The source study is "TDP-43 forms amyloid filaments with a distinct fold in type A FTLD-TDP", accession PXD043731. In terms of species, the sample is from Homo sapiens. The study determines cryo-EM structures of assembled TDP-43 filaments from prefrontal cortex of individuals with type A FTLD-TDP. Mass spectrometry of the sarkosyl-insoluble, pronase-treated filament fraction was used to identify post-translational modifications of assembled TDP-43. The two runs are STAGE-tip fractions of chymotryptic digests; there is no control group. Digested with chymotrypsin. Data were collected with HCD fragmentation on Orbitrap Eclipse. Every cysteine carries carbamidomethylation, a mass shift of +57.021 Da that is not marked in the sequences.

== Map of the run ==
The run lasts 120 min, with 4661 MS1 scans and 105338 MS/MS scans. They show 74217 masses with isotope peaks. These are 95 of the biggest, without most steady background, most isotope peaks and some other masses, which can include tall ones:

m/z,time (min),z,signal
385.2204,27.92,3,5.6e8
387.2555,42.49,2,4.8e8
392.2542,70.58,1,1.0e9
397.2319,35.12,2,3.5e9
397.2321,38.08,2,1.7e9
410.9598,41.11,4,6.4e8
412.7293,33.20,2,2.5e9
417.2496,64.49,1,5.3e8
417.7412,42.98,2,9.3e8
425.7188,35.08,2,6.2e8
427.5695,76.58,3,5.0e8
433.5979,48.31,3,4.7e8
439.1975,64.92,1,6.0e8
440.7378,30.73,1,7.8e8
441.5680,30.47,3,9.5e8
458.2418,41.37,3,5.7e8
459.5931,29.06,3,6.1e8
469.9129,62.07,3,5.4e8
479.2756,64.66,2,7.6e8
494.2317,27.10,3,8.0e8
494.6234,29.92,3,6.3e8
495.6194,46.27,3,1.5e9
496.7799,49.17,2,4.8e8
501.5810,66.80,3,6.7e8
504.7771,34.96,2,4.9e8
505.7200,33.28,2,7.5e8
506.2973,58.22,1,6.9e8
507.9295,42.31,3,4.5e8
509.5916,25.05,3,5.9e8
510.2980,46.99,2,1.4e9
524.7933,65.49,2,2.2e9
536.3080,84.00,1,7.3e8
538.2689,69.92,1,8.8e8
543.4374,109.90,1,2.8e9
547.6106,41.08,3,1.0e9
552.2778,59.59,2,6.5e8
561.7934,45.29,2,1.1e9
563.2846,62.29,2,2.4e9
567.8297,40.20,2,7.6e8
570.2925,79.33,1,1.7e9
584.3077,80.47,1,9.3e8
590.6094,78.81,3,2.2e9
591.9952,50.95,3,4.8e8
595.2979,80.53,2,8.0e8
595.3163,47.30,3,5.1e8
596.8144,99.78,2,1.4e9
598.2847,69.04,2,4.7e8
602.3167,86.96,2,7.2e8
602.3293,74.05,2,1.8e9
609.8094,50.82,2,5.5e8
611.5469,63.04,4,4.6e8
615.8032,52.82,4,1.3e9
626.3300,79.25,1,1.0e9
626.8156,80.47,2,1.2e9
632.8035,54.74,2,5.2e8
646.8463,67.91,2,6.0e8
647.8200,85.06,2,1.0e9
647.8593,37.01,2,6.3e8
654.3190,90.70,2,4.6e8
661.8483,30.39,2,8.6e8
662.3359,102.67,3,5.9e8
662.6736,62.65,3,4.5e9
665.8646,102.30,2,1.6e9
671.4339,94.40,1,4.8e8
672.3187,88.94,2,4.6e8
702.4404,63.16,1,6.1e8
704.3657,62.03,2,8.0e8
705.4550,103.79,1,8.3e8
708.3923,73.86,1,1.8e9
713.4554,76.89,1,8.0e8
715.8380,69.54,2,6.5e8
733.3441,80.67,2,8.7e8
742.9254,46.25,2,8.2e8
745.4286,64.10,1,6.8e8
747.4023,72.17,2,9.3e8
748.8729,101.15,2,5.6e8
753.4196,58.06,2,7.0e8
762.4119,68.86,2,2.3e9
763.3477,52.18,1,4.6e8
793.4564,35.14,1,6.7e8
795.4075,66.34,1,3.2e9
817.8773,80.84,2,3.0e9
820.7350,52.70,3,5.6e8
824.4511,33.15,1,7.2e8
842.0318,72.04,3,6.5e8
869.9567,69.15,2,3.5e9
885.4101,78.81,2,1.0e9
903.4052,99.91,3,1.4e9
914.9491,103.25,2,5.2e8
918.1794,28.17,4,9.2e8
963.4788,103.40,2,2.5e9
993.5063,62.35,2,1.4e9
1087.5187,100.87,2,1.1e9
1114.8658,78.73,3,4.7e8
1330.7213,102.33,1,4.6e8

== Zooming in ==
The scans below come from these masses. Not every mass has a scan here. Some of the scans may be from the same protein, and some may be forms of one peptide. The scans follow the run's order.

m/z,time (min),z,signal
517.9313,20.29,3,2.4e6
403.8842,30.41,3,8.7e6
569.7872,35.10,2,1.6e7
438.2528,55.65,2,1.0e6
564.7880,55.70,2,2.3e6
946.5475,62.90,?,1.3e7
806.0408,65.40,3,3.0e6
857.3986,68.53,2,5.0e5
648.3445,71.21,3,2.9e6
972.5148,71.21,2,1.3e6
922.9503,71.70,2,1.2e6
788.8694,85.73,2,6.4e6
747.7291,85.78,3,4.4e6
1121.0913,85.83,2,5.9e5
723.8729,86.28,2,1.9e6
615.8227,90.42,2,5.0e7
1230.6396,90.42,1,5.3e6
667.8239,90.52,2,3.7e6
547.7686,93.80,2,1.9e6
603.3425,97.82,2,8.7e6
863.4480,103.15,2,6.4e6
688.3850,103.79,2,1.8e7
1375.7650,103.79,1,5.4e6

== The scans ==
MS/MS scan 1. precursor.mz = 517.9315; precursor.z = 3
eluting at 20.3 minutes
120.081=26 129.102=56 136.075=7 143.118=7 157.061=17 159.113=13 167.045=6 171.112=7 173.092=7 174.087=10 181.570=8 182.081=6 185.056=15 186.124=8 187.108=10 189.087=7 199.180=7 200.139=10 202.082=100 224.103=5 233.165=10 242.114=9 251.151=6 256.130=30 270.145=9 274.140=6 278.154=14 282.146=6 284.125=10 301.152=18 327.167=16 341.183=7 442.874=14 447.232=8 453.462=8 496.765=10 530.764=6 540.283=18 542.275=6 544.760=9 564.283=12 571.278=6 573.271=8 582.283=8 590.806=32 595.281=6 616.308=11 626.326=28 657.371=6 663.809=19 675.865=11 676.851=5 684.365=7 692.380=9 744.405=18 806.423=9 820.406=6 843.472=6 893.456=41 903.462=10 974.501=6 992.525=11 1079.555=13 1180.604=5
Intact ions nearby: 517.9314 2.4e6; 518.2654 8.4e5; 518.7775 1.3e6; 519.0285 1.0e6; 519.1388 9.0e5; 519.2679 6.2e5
Top candidate: SNVATSVSNKSQAKM, probability 99%
Source protein: Vesicular inhibitory amino acid transporter (SLC32A1, Q9H598)
Ions assigned:
- 143.12: int VA-CO
- 159.11: int SV-CO
- 171.11: int VA
- 173.09: int AT
- 174.09: a_2
- 185.06: b_2-NH3
- 187.11: int SV
- 189.09: int TS
- 200.14: int AK
- 202.08: b_2
- 256.13: int SVS-H2O
- 274.14: int SVS
- 278.15: y_2
- 284.13: b_3-NH3
- 301.15: b_3
- 447.23: y_8^2+
- 496.77: y_9^2+
- 540.28: y_10^2+
- 564.28: y_5
- 590.81: y_11^2+
- 626.33: y_12^2+
- 675.87: y_13^2+
- 692.38: y_6
- 806.42: y_7
- 893.46: y_8
- 992.53: y_9
- 1079.56: y_10
- 1180.60: y_11

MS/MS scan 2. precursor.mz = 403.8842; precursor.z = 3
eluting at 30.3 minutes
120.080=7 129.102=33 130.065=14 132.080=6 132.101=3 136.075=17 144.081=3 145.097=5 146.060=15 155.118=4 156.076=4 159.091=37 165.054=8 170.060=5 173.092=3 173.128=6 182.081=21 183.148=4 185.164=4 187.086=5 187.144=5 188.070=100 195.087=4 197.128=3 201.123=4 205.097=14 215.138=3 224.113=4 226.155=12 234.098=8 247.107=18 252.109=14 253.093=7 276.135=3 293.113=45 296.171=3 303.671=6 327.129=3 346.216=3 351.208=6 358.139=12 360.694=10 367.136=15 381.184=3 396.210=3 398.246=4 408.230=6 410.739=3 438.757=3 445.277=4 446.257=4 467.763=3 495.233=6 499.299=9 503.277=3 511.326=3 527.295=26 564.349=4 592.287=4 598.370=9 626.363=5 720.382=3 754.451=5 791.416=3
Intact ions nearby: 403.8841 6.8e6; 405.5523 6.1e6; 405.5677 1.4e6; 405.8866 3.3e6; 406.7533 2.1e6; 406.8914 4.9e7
Top candidate: GGHDKPKITAW, probability 99%
Source protein: Vesicular inhibitory amino acid transporter (SLC32A1, Q9H598)
Ions assigned:
- 159.09: Imm-W
- 187.09: y_1-H2O
- 205.10: y_1
- 224.11: a_3
- 234.10: b_3-H2O
- 252.11: b_3
- 276.14: y_2
- 360.69: b_7^2+
- 367.14: b_4
- 408.23: b_8-H2O^2+
- 467.76: b_9^2+
- 495.23: b_5
- 503.28: b_10^2+
- 511.33: int PKITA
- 592.29: b_6
- 720.38: b_7

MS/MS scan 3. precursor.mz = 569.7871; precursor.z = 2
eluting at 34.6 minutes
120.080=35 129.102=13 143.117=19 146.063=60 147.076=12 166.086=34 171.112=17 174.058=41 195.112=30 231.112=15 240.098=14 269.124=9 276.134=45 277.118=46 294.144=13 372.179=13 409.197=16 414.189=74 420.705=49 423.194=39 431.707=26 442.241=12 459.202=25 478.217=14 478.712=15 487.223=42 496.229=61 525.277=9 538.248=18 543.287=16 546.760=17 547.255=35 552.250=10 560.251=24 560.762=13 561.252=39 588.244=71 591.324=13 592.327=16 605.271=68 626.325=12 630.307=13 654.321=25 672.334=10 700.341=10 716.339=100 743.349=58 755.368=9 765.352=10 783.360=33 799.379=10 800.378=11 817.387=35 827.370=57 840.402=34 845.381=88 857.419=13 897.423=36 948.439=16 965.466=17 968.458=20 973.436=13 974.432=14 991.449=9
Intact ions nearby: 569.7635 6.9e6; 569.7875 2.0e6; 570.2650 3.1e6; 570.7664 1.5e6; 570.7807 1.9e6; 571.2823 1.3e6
Top candidate: not identified

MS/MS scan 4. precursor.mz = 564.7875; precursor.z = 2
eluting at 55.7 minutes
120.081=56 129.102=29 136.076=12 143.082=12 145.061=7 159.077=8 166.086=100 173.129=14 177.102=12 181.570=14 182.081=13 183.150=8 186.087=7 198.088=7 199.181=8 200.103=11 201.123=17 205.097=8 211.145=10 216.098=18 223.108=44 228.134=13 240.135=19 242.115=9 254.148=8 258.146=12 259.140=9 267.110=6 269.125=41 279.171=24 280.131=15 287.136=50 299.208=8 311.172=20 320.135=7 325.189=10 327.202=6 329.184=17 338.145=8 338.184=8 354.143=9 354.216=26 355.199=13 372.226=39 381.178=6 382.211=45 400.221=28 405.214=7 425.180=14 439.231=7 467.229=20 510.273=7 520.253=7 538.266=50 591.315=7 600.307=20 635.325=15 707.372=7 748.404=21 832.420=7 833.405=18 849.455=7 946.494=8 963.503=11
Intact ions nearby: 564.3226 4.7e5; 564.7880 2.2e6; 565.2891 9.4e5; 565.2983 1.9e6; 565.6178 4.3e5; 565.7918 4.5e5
Top candidate: ISHEAPLTGGF, probability 99%
Source protein: 2-oxoisovalerate dehydrogenase subunit beta, mitochondrial (BCKDHB, P21953)
Ions assigned:
- 120.08: Imm-F
- 166.09: y_1
- 173.13: a_2
- 198.09: int TGG-H2O
- 201.12: b_2
- 205.10: y_2-H2O
- 216.10: int TGG
- 223.11: y_2
- 280.13: y_3
- 320.14: int HEA-H2O
- 329.18: int LTGG
- 338.15: int HEA
- 338.18: b_3
- 354.14: int SHE
- 381.18: y_4
- 425.18: int SHEA
- 439.23: a_4
- 467.23: b_4
- 510.27: a_5
- 520.25: b_5-H2O
- 538.27: b_5
- 591.32: y_6
- 635.33: b_6
- 748.40: b_7
- 849.46: b_8
- 963.50: b_10

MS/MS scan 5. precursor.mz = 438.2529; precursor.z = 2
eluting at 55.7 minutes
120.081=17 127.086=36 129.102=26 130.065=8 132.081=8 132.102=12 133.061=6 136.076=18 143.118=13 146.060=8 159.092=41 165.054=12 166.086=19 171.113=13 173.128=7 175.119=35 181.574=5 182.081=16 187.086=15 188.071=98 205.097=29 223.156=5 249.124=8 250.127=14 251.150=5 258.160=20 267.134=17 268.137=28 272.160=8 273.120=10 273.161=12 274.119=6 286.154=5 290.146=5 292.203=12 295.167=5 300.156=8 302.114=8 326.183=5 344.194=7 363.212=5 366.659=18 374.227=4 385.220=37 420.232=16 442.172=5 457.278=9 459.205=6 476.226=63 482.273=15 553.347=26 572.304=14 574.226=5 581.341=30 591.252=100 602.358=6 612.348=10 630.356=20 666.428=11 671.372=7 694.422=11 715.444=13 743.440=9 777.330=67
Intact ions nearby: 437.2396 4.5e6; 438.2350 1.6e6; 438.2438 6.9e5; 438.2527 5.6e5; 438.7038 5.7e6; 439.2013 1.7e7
Top candidate: RIDPVLY, probability 50%
Source protein: TBC1 domain family member 10B (TBC1D10B, Q4KMP7), if the peptide is right
Ions assigned:
- 136.08: Imm-Y
- 182.08: y_1
- 295.17: y_2
- 385.22: b_3
- 482.27: b_4
- 553.35: a_5
- 581.34: b_5
- 666.43: a_6
- 694.42: b_6

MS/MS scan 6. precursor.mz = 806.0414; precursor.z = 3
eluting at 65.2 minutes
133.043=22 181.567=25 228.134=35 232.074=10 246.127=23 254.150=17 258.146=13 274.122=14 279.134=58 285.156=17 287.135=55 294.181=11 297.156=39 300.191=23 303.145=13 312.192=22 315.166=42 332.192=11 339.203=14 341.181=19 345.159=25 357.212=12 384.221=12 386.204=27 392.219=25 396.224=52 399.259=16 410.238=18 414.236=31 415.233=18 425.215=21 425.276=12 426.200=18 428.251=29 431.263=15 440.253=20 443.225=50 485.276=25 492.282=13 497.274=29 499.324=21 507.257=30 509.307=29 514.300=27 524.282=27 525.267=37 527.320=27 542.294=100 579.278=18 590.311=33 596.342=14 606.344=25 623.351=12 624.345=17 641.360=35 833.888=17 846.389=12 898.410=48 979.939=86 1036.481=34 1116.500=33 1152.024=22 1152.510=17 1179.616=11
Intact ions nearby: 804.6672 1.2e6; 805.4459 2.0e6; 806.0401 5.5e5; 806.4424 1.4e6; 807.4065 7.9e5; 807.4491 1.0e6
Top candidate: IACLYEENEDGEVVRVRDSY, probability 90%
Source protein: Vesicular inhibitory amino acid transporter (SLC32A1, Q9H598)
Ions assigned:
- 133.04: Imm-C(cam)
- 345.16: b_3
- 497.27: y_8^2+
- 590.31: y_10^2+
- 833.89: y_14^2+
- 898.41: y_15^2+
- 979.94: y_16^2+
- 1036.48: y_17^2+
- 1116.50: y_18^2+
- 1152.02: y_19^2+
- 1179.62: y_10

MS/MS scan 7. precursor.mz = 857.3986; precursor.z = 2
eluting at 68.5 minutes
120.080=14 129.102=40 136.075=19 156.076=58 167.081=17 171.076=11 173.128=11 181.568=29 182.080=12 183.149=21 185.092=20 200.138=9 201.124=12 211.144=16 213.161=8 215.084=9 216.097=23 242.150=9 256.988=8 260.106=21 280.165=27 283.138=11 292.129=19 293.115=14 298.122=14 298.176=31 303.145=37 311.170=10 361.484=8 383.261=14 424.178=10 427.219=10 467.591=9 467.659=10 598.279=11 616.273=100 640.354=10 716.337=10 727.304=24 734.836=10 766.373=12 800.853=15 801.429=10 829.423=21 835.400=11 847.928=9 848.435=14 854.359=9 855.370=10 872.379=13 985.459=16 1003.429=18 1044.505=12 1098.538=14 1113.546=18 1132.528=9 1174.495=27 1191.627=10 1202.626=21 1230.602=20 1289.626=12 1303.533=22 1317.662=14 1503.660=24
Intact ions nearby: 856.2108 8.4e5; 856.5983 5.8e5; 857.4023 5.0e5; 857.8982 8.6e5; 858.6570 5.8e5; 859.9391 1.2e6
Top candidate: LPSLEGNMQQPSEFH, probability 99%
Source protein: Vesicular inhibitory amino acid transporter (SLC32A1, Q9H598)
Ions assigned:
- 120.08: Imm-F
- 156.08: y_1
- 167.08: int PS-H2O
- 173.13: int SL-CO
- 183.15: a_2
- 185.09: int PS
- 201.12: int SL
- 211.14: b_2
- 260.11: int MQ
- 280.17: b_3-H2O
- 298.18: b_3
- 303.15: y_2
- 427.22: int PSLE
- 598.28: int PSLEGN
- 616.27: y_5
- 727.30: y_6-NH3
- 800.85: y_14^2+
- 855.37: y_7-NH3
- 872.38: y_7
- 1003.43: y_8
- 1098.54: b_10
- 1174.50: y_10
- 1303.53: y_11
- 1503.66: y_13

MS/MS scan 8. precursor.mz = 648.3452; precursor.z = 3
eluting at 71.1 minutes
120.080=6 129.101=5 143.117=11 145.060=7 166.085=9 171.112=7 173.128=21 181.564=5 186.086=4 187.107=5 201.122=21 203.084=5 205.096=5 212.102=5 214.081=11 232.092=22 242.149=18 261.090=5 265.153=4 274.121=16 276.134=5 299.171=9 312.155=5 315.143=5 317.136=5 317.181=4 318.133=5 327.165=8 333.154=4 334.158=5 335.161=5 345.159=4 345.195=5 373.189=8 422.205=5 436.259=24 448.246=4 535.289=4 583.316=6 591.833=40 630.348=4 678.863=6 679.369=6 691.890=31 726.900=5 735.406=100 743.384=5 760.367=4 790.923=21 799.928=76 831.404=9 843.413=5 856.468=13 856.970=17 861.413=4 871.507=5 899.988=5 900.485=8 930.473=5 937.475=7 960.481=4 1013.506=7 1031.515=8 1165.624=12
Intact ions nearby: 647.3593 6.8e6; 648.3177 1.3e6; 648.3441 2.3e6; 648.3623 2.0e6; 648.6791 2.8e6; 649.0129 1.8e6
Top candidate: SGSLESSIPVDVARQREL, probability 90%
Source protein: TBC1 domain family member 10B (TBC1D10B, Q4KMP7)
Ions assigned:
- 143.12: int VA-CO
- 145.06: b_2
- 171.11: int VA
- 173.13: int SL-CO
- 201.12: int SL
- 214.08: b_3-H2O
- 232.09: b_3
- 312.16: int PVD
- 327.17: b_4-H2O
- 436.26: y_7^2+
- 583.32: y_10-NH3^2+
- 591.83: y_10^2+
- 691.89: y_12^2+
- 726.90: y_13-NH3^2+
- 735.41: y_13^2+
- 790.92: y_14-H2O^2+
- 799.93: y_14^2+
- 856.47: y_15^2+
- 856.97: y_15^2+ iso1
- 871.51: y_7
- 899.99: y_16^2+
- 900.49: y_16^2+ iso1
- 1165.62: y_10-NH3

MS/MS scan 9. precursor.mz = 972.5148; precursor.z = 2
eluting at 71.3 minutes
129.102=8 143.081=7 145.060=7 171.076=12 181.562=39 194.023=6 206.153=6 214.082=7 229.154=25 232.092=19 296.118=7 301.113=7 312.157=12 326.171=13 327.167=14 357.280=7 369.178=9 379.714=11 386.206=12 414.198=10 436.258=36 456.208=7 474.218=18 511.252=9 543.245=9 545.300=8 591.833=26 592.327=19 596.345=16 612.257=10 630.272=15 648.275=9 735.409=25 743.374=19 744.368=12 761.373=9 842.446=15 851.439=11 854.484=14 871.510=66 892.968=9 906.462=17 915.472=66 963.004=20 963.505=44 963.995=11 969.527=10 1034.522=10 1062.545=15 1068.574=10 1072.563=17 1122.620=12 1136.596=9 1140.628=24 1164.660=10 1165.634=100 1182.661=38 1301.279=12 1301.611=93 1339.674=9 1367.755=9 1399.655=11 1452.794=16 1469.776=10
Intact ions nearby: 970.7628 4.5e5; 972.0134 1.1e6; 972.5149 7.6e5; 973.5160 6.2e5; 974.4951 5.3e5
Top candidate: SGSLESSIPVDVARQREL picked at isotope +1, probability 90%
Source protein: TBC1 domain family member 10B (TBC1D10B, Q4KMP7)
Ions assigned:
- 145.06: b_2
- 214.08: b_3-H2O
- 232.09: b_3
- 312.16: int PVD
- 327.17: b_4-H2O
- 456.21: b_5-H2O
- 474.22: b_5
- 543.25: b_6-H2O
- 545.30: y_4
- 591.83: y_10^2+
- 630.27: b_7-H2O
- 648.28: b_7
- 735.41: y_13^2+
- 761.37: b_8
- 854.48: y_7-NH3
- 871.51: y_7
- 906.46: b_17^2+
- 963.00: precursor-H2O^2+
- 963.51: precursor-NH3^2+
- 969.53: y_8-NH3
- 1068.57: y_9-NH3
- 1164.66: y_10-H2O
- 1165.63: y_10-NH3
- 1182.66: y_10
- 1452.79: y_13-NH3

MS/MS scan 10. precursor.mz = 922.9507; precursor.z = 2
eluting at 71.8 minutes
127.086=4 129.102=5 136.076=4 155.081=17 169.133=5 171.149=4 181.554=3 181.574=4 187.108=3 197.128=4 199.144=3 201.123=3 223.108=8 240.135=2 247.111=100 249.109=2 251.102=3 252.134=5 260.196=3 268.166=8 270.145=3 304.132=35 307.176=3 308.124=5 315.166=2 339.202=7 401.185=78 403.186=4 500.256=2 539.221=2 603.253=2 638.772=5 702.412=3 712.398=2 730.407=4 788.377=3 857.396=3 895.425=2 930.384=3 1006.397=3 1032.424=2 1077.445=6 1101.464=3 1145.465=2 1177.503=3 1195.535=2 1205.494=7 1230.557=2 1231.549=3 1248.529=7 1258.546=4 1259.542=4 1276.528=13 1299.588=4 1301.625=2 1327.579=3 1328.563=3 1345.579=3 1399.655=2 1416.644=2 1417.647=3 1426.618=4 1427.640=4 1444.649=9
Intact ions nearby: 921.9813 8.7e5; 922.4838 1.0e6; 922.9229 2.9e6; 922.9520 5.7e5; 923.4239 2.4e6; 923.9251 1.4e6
Top candidate: RPDEGYCQAQAPVAAVL, probability 50%
Source protein: TBC1 domain family member 10B (TBC1D10B, Q4KMP7), if the peptide is right
Ions assigned:
- 136.08: Imm-Y
- 539.22: b_9^2+
- 603.25: b_10^2+
- 638.77: b_11^2+
- 857.40: b_16^2+
- 1006.40: b_8
- 1077.45: b_9
- 1177.50: a_10
- 1205.49: b_10
- 1248.53: a_11
- 1276.53: b_11

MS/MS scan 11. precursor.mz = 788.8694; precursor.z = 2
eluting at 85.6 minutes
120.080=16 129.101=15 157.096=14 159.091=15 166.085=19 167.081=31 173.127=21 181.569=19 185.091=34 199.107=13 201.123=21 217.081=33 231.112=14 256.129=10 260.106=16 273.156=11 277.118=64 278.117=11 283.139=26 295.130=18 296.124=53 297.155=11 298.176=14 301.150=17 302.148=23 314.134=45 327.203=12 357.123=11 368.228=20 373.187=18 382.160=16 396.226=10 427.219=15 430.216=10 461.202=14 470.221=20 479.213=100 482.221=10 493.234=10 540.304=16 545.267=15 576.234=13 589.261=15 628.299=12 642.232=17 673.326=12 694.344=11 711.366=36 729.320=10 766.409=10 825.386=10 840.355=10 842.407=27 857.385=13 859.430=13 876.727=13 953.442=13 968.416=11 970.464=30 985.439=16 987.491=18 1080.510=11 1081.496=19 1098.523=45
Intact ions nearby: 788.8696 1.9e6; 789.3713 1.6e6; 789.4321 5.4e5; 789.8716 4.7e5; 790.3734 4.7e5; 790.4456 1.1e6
Compared with scan 7, the neutral mass is about 137.06 Da lighter. Recurring here: that scan's b_3 and b_10. Shifted by that mass: that scan's y_2 to 166.09 (y_1 here), y_5 to 479.21 (y_4 here).
Top candidate: LPSLEGNMQQPSEF, probability 99%
Source protein: Vesicular inhibitory amino acid transporter (SLC32A1, Q9H598)
Ions assigned:
- 120.08: Imm-F
- 166.09: y_1
- 277.12: y_2-H2O
- 295.13: y_2
- 296.12: int PSE-H2O
- 298.18: b_3
- 314.13: int PSE
- 382.16: y_3
- 427.22: int PSLE
- 461.20: y_4-H2O
- 479.21: y_4
- 540.30: b_5
- 589.26: y_5-H2O
- 694.34: b_7-NH3
- 711.37: b_7
- 825.39: b_8-NH3
- 842.41: b_8
- 953.44: b_9-NH3
- 970.46: b_9
- 1080.51: b_10-H2O
- 1081.50: b_10-NH3
- 1098.52: b_10

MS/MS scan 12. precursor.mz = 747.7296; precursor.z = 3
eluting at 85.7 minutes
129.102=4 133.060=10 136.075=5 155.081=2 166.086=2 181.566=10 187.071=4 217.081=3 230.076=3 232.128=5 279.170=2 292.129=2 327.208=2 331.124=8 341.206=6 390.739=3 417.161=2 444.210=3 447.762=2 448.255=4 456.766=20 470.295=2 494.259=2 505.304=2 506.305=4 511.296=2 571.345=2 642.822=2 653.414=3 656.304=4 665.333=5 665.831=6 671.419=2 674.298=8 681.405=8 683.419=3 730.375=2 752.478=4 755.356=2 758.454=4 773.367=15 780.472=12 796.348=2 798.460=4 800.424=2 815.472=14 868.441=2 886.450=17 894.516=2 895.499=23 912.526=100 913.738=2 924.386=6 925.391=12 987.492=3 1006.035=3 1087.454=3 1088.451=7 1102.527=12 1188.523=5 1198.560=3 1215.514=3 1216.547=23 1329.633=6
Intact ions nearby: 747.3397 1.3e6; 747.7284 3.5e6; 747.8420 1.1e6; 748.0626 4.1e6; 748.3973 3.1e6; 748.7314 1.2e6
Top candidate: ADETKEVITDNLPGSIRAVVN, probability 99%
Source protein: Vesicular inhibitory amino acid transporter (SLC32A1, Q9H598)
Ions assigned:
- 133.06: y_1
- 155.08: int PG
- 187.07: b_2
- 217.08: int TD
- 230.08: int DN
- 232.13: y_2
- 331.12: int TDN
- 417.16: b_4
- 444.21: int ITDN
- 447.76: y_9-H2O^2+
- 448.26: y_9-NH3^2+
- 456.77: y_9^2+
- 470.30: int KEVI
- 511.30: int PGSIR
- 665.33: b_12^2+
- 665.83: b_12^2+ iso1
- 671.42: y_6
- 674.30: b_6
- 755.36: b_7-H2O
- 758.45: y_7
- 773.37: b_7
- 815.47: y_8
- 868.44: b_8-H2O
- 886.45: b_8
- 894.52: y_9-H2O
- 895.50: y_9-NH3
- 912.53: y_9
- 987.49: b_9
- 1102.53: b_10
- 1198.56: b_11-H2O

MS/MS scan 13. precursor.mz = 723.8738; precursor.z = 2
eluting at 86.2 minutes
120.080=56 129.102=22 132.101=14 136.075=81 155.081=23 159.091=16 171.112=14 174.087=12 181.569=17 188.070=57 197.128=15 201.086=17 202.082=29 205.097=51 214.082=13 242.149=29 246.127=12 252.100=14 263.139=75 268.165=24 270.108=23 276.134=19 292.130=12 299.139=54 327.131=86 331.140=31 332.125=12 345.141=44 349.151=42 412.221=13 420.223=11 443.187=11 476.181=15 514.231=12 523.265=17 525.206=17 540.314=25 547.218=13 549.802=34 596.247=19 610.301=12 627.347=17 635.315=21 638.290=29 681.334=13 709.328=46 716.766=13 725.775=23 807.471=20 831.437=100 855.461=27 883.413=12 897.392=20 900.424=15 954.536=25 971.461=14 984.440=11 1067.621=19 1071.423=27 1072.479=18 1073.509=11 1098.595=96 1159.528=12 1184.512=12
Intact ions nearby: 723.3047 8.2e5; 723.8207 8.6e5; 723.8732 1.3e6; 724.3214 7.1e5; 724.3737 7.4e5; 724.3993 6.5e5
Top candidate: NSFPGLPVSQKSW, probability 99%
Source protein: Vesicular inhibitory amino acid transporter (SLC32A1, Q9H598)
Ions assigned:
- 120.08: Imm-F
- 159.09: Imm-W
- 174.09: a_2
- 202.08: b_2
- 205.10: y_1
- 268.17: int PGL
- 292.13: y_2
- 331.14: b_3-H2O
- 332.13: b_3-NH3
- 349.15: b_3
- 412.22: int PVSQ
- 420.22: y_3
- 540.31: int PVSQK
- 549.80: y_10^2+
- 627.35: int PVSQKS
- 635.32: y_5
- 831.44: y_7
- 1098.60: y_10

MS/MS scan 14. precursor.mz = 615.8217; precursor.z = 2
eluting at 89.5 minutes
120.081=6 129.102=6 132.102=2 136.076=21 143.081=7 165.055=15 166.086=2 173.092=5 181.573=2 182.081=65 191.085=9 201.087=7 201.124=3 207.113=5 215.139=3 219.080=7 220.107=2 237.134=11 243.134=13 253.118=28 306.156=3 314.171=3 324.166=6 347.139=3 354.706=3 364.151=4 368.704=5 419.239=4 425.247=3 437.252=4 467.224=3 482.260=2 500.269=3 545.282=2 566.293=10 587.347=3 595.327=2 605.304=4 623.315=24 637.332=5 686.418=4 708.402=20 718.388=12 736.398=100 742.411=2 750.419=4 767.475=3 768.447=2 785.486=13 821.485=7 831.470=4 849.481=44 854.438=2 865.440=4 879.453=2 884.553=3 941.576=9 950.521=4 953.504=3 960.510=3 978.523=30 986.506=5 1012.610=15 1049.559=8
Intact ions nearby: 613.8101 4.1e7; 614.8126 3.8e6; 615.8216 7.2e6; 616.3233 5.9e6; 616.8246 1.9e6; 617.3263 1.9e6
Top candidate: VHSLEGLIEAY, probability 99%
Source protein: Vesicular inhibitory amino acid transporter (SLC32A1, Q9H598)
Ions assigned:
- 136.08: Imm-Y
- 173.09: int EA-CO
- 182.08: y_1
- 201.09: int EA
- 201.12: int SL
- 215.14: int LE-CO
- 237.13: b_2
- 243.13: int LE
- 253.12: y_2
- 306.16: b_3-H2O
- 314.17: int IEA
- 324.17: b_3
- 364.15: y_3-H2O
- 368.70: b_7^2+
- 419.24: b_4-H2O
- 425.25: b_8^2+
- 437.25: b_4
- 467.22: int HSLE
- 566.29: b_5
- 605.30: b_6-H2O
- 623.32: b_6
- 708.40: a_7
- 718.39: b_7-H2O
- 736.40: b_7
- 821.49: a_8
- 831.47: b_8-H2O
- 849.48: b_8
- 960.51: b_9-H2O
- 978.52: b_9
- 1049.56: b_10
Another precursor seems to contribute: SMAGVVVRADIL, charge 2, m/z 615.85; its peaks: y_1 132.10, b_2 219.08, b_4 347.14, y_5 587.35, y_6 686.42, y_7 785.49, y_8 884.55, y_9 941.58, b_10 986.51, y_10 1012.61

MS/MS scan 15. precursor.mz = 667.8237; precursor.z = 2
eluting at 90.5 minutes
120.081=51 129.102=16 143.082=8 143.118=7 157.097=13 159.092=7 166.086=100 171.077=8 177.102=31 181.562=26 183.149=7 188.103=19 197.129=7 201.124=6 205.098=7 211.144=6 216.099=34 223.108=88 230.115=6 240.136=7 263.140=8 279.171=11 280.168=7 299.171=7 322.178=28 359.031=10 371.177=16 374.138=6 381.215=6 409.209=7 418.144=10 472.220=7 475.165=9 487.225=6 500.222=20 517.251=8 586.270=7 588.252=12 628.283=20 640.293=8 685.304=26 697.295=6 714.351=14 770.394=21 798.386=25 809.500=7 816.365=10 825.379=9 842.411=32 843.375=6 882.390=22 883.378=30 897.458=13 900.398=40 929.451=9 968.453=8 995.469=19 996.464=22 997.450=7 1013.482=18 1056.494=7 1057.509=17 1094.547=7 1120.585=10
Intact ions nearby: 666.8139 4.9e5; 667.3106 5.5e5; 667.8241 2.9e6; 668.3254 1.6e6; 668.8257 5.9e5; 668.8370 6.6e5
Top candidate: NTPLCEQGIVGF, probability 99%
Source protein: 2-oxoisovalerate dehydrogenase subunit beta, mitochondrial (BCKDHB, P21953)
Ions assigned:
- 120.08: Imm-F
- 129.10: int VG-CO
- 157.10: int VG
- 166.09: y_1
- 183.15: int PL-CO
- 188.10: a_2
- 205.10: y_2-H2O
- 211.14: int PL
- 216.10: b_2
- 223.11: y_2
- 322.18: y_3
- 371.18: int PLC
- 409.21: b_4-NH3
- 418.14: int CEQ
- 475.17: int CEQG
- 500.22: int PLCE
- 586.27: b_5
- 628.28: int PLCEQ
- 685.30: int PLCEQG
- 697.30: b_6-H2O
- 843.38: b_7
- 882.39: b_8-H2O
- 883.38: b_8-NH3
- 900.40: b_8
- 995.47: b_9-H2O
- 996.46: b_9-NH3
- 1013.48: b_9
- 1094.55: b_10-H2O

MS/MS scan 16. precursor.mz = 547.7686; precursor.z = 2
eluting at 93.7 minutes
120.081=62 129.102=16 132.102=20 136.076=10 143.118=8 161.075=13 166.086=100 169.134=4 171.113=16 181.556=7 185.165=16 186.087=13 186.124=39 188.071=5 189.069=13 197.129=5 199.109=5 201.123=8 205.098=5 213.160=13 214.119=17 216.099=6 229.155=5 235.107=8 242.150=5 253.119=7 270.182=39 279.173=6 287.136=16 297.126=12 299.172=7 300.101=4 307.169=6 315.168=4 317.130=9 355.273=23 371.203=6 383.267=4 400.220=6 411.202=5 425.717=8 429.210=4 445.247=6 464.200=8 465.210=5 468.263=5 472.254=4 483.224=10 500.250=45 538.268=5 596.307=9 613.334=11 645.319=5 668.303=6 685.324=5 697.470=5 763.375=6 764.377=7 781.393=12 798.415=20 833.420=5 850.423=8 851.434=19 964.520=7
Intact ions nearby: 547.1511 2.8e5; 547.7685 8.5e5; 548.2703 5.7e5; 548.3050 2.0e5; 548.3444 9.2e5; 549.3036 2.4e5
Top candidate: NVTNAIQGMF, probability 99%
Source protein: Vesicular inhibitory amino acid transporter (SLC32A1, Q9H598)
Ions assigned:
- 120.08: Imm-F
- 161.08: int GM-CO
- 166.09: y_1
- 186.09: int NA
- 186.12: a_2
- 189.07: int GM
- 201.12: int VT
- 214.12: b_2
- 216.10: int TN
- 242.15: int IQ
- 287.14: int TNA
- 297.13: y_2
- 299.17: int NAI
- 315.17: b_3
- 317.13: int QGM
- 400.22: int TNAI
- 411.20: b_4-H2O
- 429.21: b_4
- 464.20: y_4-H2O
- 472.25: a_5
- 483.22: b_5-NH3
- 500.25: b_5
- 596.31: b_6-NH3
- 613.33: b_6
- 781.39: b_8-NH3
- 798.42: b_8

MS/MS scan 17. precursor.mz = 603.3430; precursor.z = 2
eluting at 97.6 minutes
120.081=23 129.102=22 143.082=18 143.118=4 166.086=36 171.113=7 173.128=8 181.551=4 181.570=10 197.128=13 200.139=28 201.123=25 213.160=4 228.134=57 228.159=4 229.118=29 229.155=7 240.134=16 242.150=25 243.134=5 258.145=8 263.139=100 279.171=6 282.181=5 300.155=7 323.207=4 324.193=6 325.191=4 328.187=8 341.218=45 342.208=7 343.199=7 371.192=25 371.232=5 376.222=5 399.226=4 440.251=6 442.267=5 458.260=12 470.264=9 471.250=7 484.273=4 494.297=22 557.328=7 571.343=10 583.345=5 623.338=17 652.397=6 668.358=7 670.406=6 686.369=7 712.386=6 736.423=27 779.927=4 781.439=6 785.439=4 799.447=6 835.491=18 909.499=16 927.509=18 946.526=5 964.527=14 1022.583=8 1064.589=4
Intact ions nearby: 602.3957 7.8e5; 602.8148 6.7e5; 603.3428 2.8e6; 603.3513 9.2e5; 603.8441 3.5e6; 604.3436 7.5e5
Top candidate: AAVEVLEKSLF, probability 99%
Source protein: Vesicular inhibitory amino acid transporter (SLC32A1, Q9H598)
Ions assigned:
- 120.08: Imm-F
- 143.08: b_2
- 166.09: y_1
- 242.15: b_3
- 279.17: y_2
- 300.16: int AVE
- 328.19: int VEV
- 343.20: a_4
- 371.19: b_4
- 371.23: int LEK
- 399.23: int AVEV
- 442.27: a_5
- 458.26: int LEKS
- 470.26: b_5
- 494.30: y_4
- 583.35: b_6
- 623.34: y_5
- 712.39: b_7
- 736.42: y_6
- 835.49: y_7
- 909.50: b_9-H2O
- 927.51: b_9
- 946.53: y_8-H2O
- 964.53: y_8
- 1022.58: b_10-H2O

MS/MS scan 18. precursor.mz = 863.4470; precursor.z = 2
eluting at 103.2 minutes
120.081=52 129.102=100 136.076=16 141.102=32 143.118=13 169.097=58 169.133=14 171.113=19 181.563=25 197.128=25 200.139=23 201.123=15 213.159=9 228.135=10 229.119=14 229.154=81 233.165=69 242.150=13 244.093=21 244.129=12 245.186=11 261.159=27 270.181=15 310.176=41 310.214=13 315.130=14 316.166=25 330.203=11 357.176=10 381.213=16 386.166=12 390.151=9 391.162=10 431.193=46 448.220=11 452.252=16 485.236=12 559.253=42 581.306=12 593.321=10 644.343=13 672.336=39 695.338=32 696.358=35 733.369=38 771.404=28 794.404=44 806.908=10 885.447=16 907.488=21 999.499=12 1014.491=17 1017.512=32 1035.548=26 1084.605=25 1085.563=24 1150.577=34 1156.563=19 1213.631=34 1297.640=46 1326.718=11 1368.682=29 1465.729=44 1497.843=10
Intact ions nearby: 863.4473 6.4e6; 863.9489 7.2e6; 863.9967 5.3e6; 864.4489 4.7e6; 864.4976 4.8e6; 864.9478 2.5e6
Top candidate: IFPAFDQIVNEAAKY, probability 99%
Source protein: 2-oxoisovalerate dehydrogenase subunit beta, mitochondrial (BCKDHB, P21953)
Ions assigned:
- 120.08: Imm-F
- 136.08: Imm-Y
- 233.17: a_2
- 261.16: b_2
- 310.18: y_2
- 315.13: int NEA
- 316.17: int FPA
- 357.18: int DQI
- 381.21: y_3
- 386.17: int NEAA
- 391.16: int FDQ
- 431.19: int PAFD
- 452.25: y_4
- 559.25: int PAFDQ
- 672.34: int PAFDQI
- 695.34: y_6
- 733.37: y_13^2+
- 794.40: y_7
- 806.91: y_14^2+
- 907.49: y_8
- 1035.55: y_9
- 1150.58: y_10
- 1297.64: y_11
- 1368.68: y_12
- 1465.73: y_13

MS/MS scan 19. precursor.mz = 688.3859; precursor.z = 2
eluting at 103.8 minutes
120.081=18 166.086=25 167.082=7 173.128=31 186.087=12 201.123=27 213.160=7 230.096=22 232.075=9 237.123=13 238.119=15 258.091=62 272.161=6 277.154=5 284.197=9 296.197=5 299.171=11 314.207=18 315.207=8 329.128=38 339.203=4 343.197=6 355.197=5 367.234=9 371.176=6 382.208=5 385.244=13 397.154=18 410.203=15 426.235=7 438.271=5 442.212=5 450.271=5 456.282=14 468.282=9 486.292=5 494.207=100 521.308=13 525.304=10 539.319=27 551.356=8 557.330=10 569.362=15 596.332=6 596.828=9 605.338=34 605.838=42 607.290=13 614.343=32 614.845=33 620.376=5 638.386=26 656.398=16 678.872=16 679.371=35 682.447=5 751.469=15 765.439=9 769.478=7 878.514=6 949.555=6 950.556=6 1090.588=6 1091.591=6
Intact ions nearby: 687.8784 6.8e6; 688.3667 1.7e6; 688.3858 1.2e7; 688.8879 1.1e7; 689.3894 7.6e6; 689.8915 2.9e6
Top candidate: SIIATAVLLPCAF, probability 99%
Source protein: Vesicular inhibitory amino acid transporter (SLC32A1, Q9H598)
Ions assigned:
- 120.08: Imm-F
- 166.09: y_1
- 173.13: a_2
- 201.12: b_2
- 213.16: int VL
- 230.10: int PC-CO
- 232.08: int CA
- 237.12: y_2
- 258.09: int PC
- 272.16: int TAV
- 284.20: int AVL
- 296.20: b_3-H2O
- 314.21: b_3
- 329.13: int PCA
- 343.20: int ATAV
- 367.23: b_4-H2O
- 371.18: int LPC
- 385.24: b_4
- 397.15: y_3
- 442.21: int LPCA
- 468.28: b_5-H2O
- 486.29: b_5
- 494.21: y_4
- 539.32: b_6-H2O
- 557.33: b_6
- 607.29: y_5
- 638.39: b_7-H2O
- 656.40: b_7
- 751.47: b_8-H2O
- 769.48: b_8

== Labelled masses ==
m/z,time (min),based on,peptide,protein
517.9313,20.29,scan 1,SNVATSVSNKSQAKM,SLC32A1
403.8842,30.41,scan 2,GGHDKPKITAW,SLC32A1
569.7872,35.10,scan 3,unknown,-
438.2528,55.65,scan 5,RIDPVLY (only a guess),"TBC1D10B, if the peptide is right"
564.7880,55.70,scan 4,ISHEAPLTGGF,BCKDHB
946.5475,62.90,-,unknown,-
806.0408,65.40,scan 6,IACLYEENEDGEVVRVRDSY,SLC32A1
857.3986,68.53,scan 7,LPSLEGNMQQPSEFH,SLC32A1
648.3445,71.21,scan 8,SGSLESSIPVDVARQREL,TBC1D10B
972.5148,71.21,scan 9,SGSLESSIPVDVARQREL picked at isotope +1,TBC1D10B
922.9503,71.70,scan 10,RPDEGYCQAQAPVAAVL (only a guess),"TBC1D10B, if the peptide is right"
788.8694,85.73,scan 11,LPSLEGNMQQPSEF,SLC32A1
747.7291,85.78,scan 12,ADETKEVITDNLPGSIRAVVN,SLC32A1
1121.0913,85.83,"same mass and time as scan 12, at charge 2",ADETKEVITDNLPGSIRAVVN,SLC32A1
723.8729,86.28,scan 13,NSFPGLPVSQKSW,SLC32A1
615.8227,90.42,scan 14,VHSLEGLIEAY,SLC32A1
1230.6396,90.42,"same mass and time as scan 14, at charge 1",VHSLEGLIEAY,SLC32A1
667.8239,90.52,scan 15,NTPLCEQGIVGF,BCKDHB
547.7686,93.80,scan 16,NVTNAIQGMF,SLC32A1
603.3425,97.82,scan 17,AAVEVLEKSLF,SLC32A1
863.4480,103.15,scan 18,IFPAFDQIVNEAAKY,BCKDHB
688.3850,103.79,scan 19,SIIATAVLLPCAF,SLC32A1
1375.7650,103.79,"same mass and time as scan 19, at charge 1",SIIATAVLLPCAF,SLC32A1

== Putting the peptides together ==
- Scans 1, 2, 6, 7, 11, 12, 13, 14, 16, 17 and 19: 11 peptides of Vesicular inhibitory amino acid transporter (SLC32A1, Q9H598). These scans cover residues 10-24, 109-119, 124-133, 167-186, 231-256, 323-337, 363-383, 400-410 and 509-519 of its 525 residues.
- Scans 4, 15 and 18: 3 peptides of 2-oxoisovalerate dehydrogenase subunit beta, mitochondrial (BCKDHB, P21953). These scans cover residues 121-132, 153-167 and 327-337 of its 392 residues.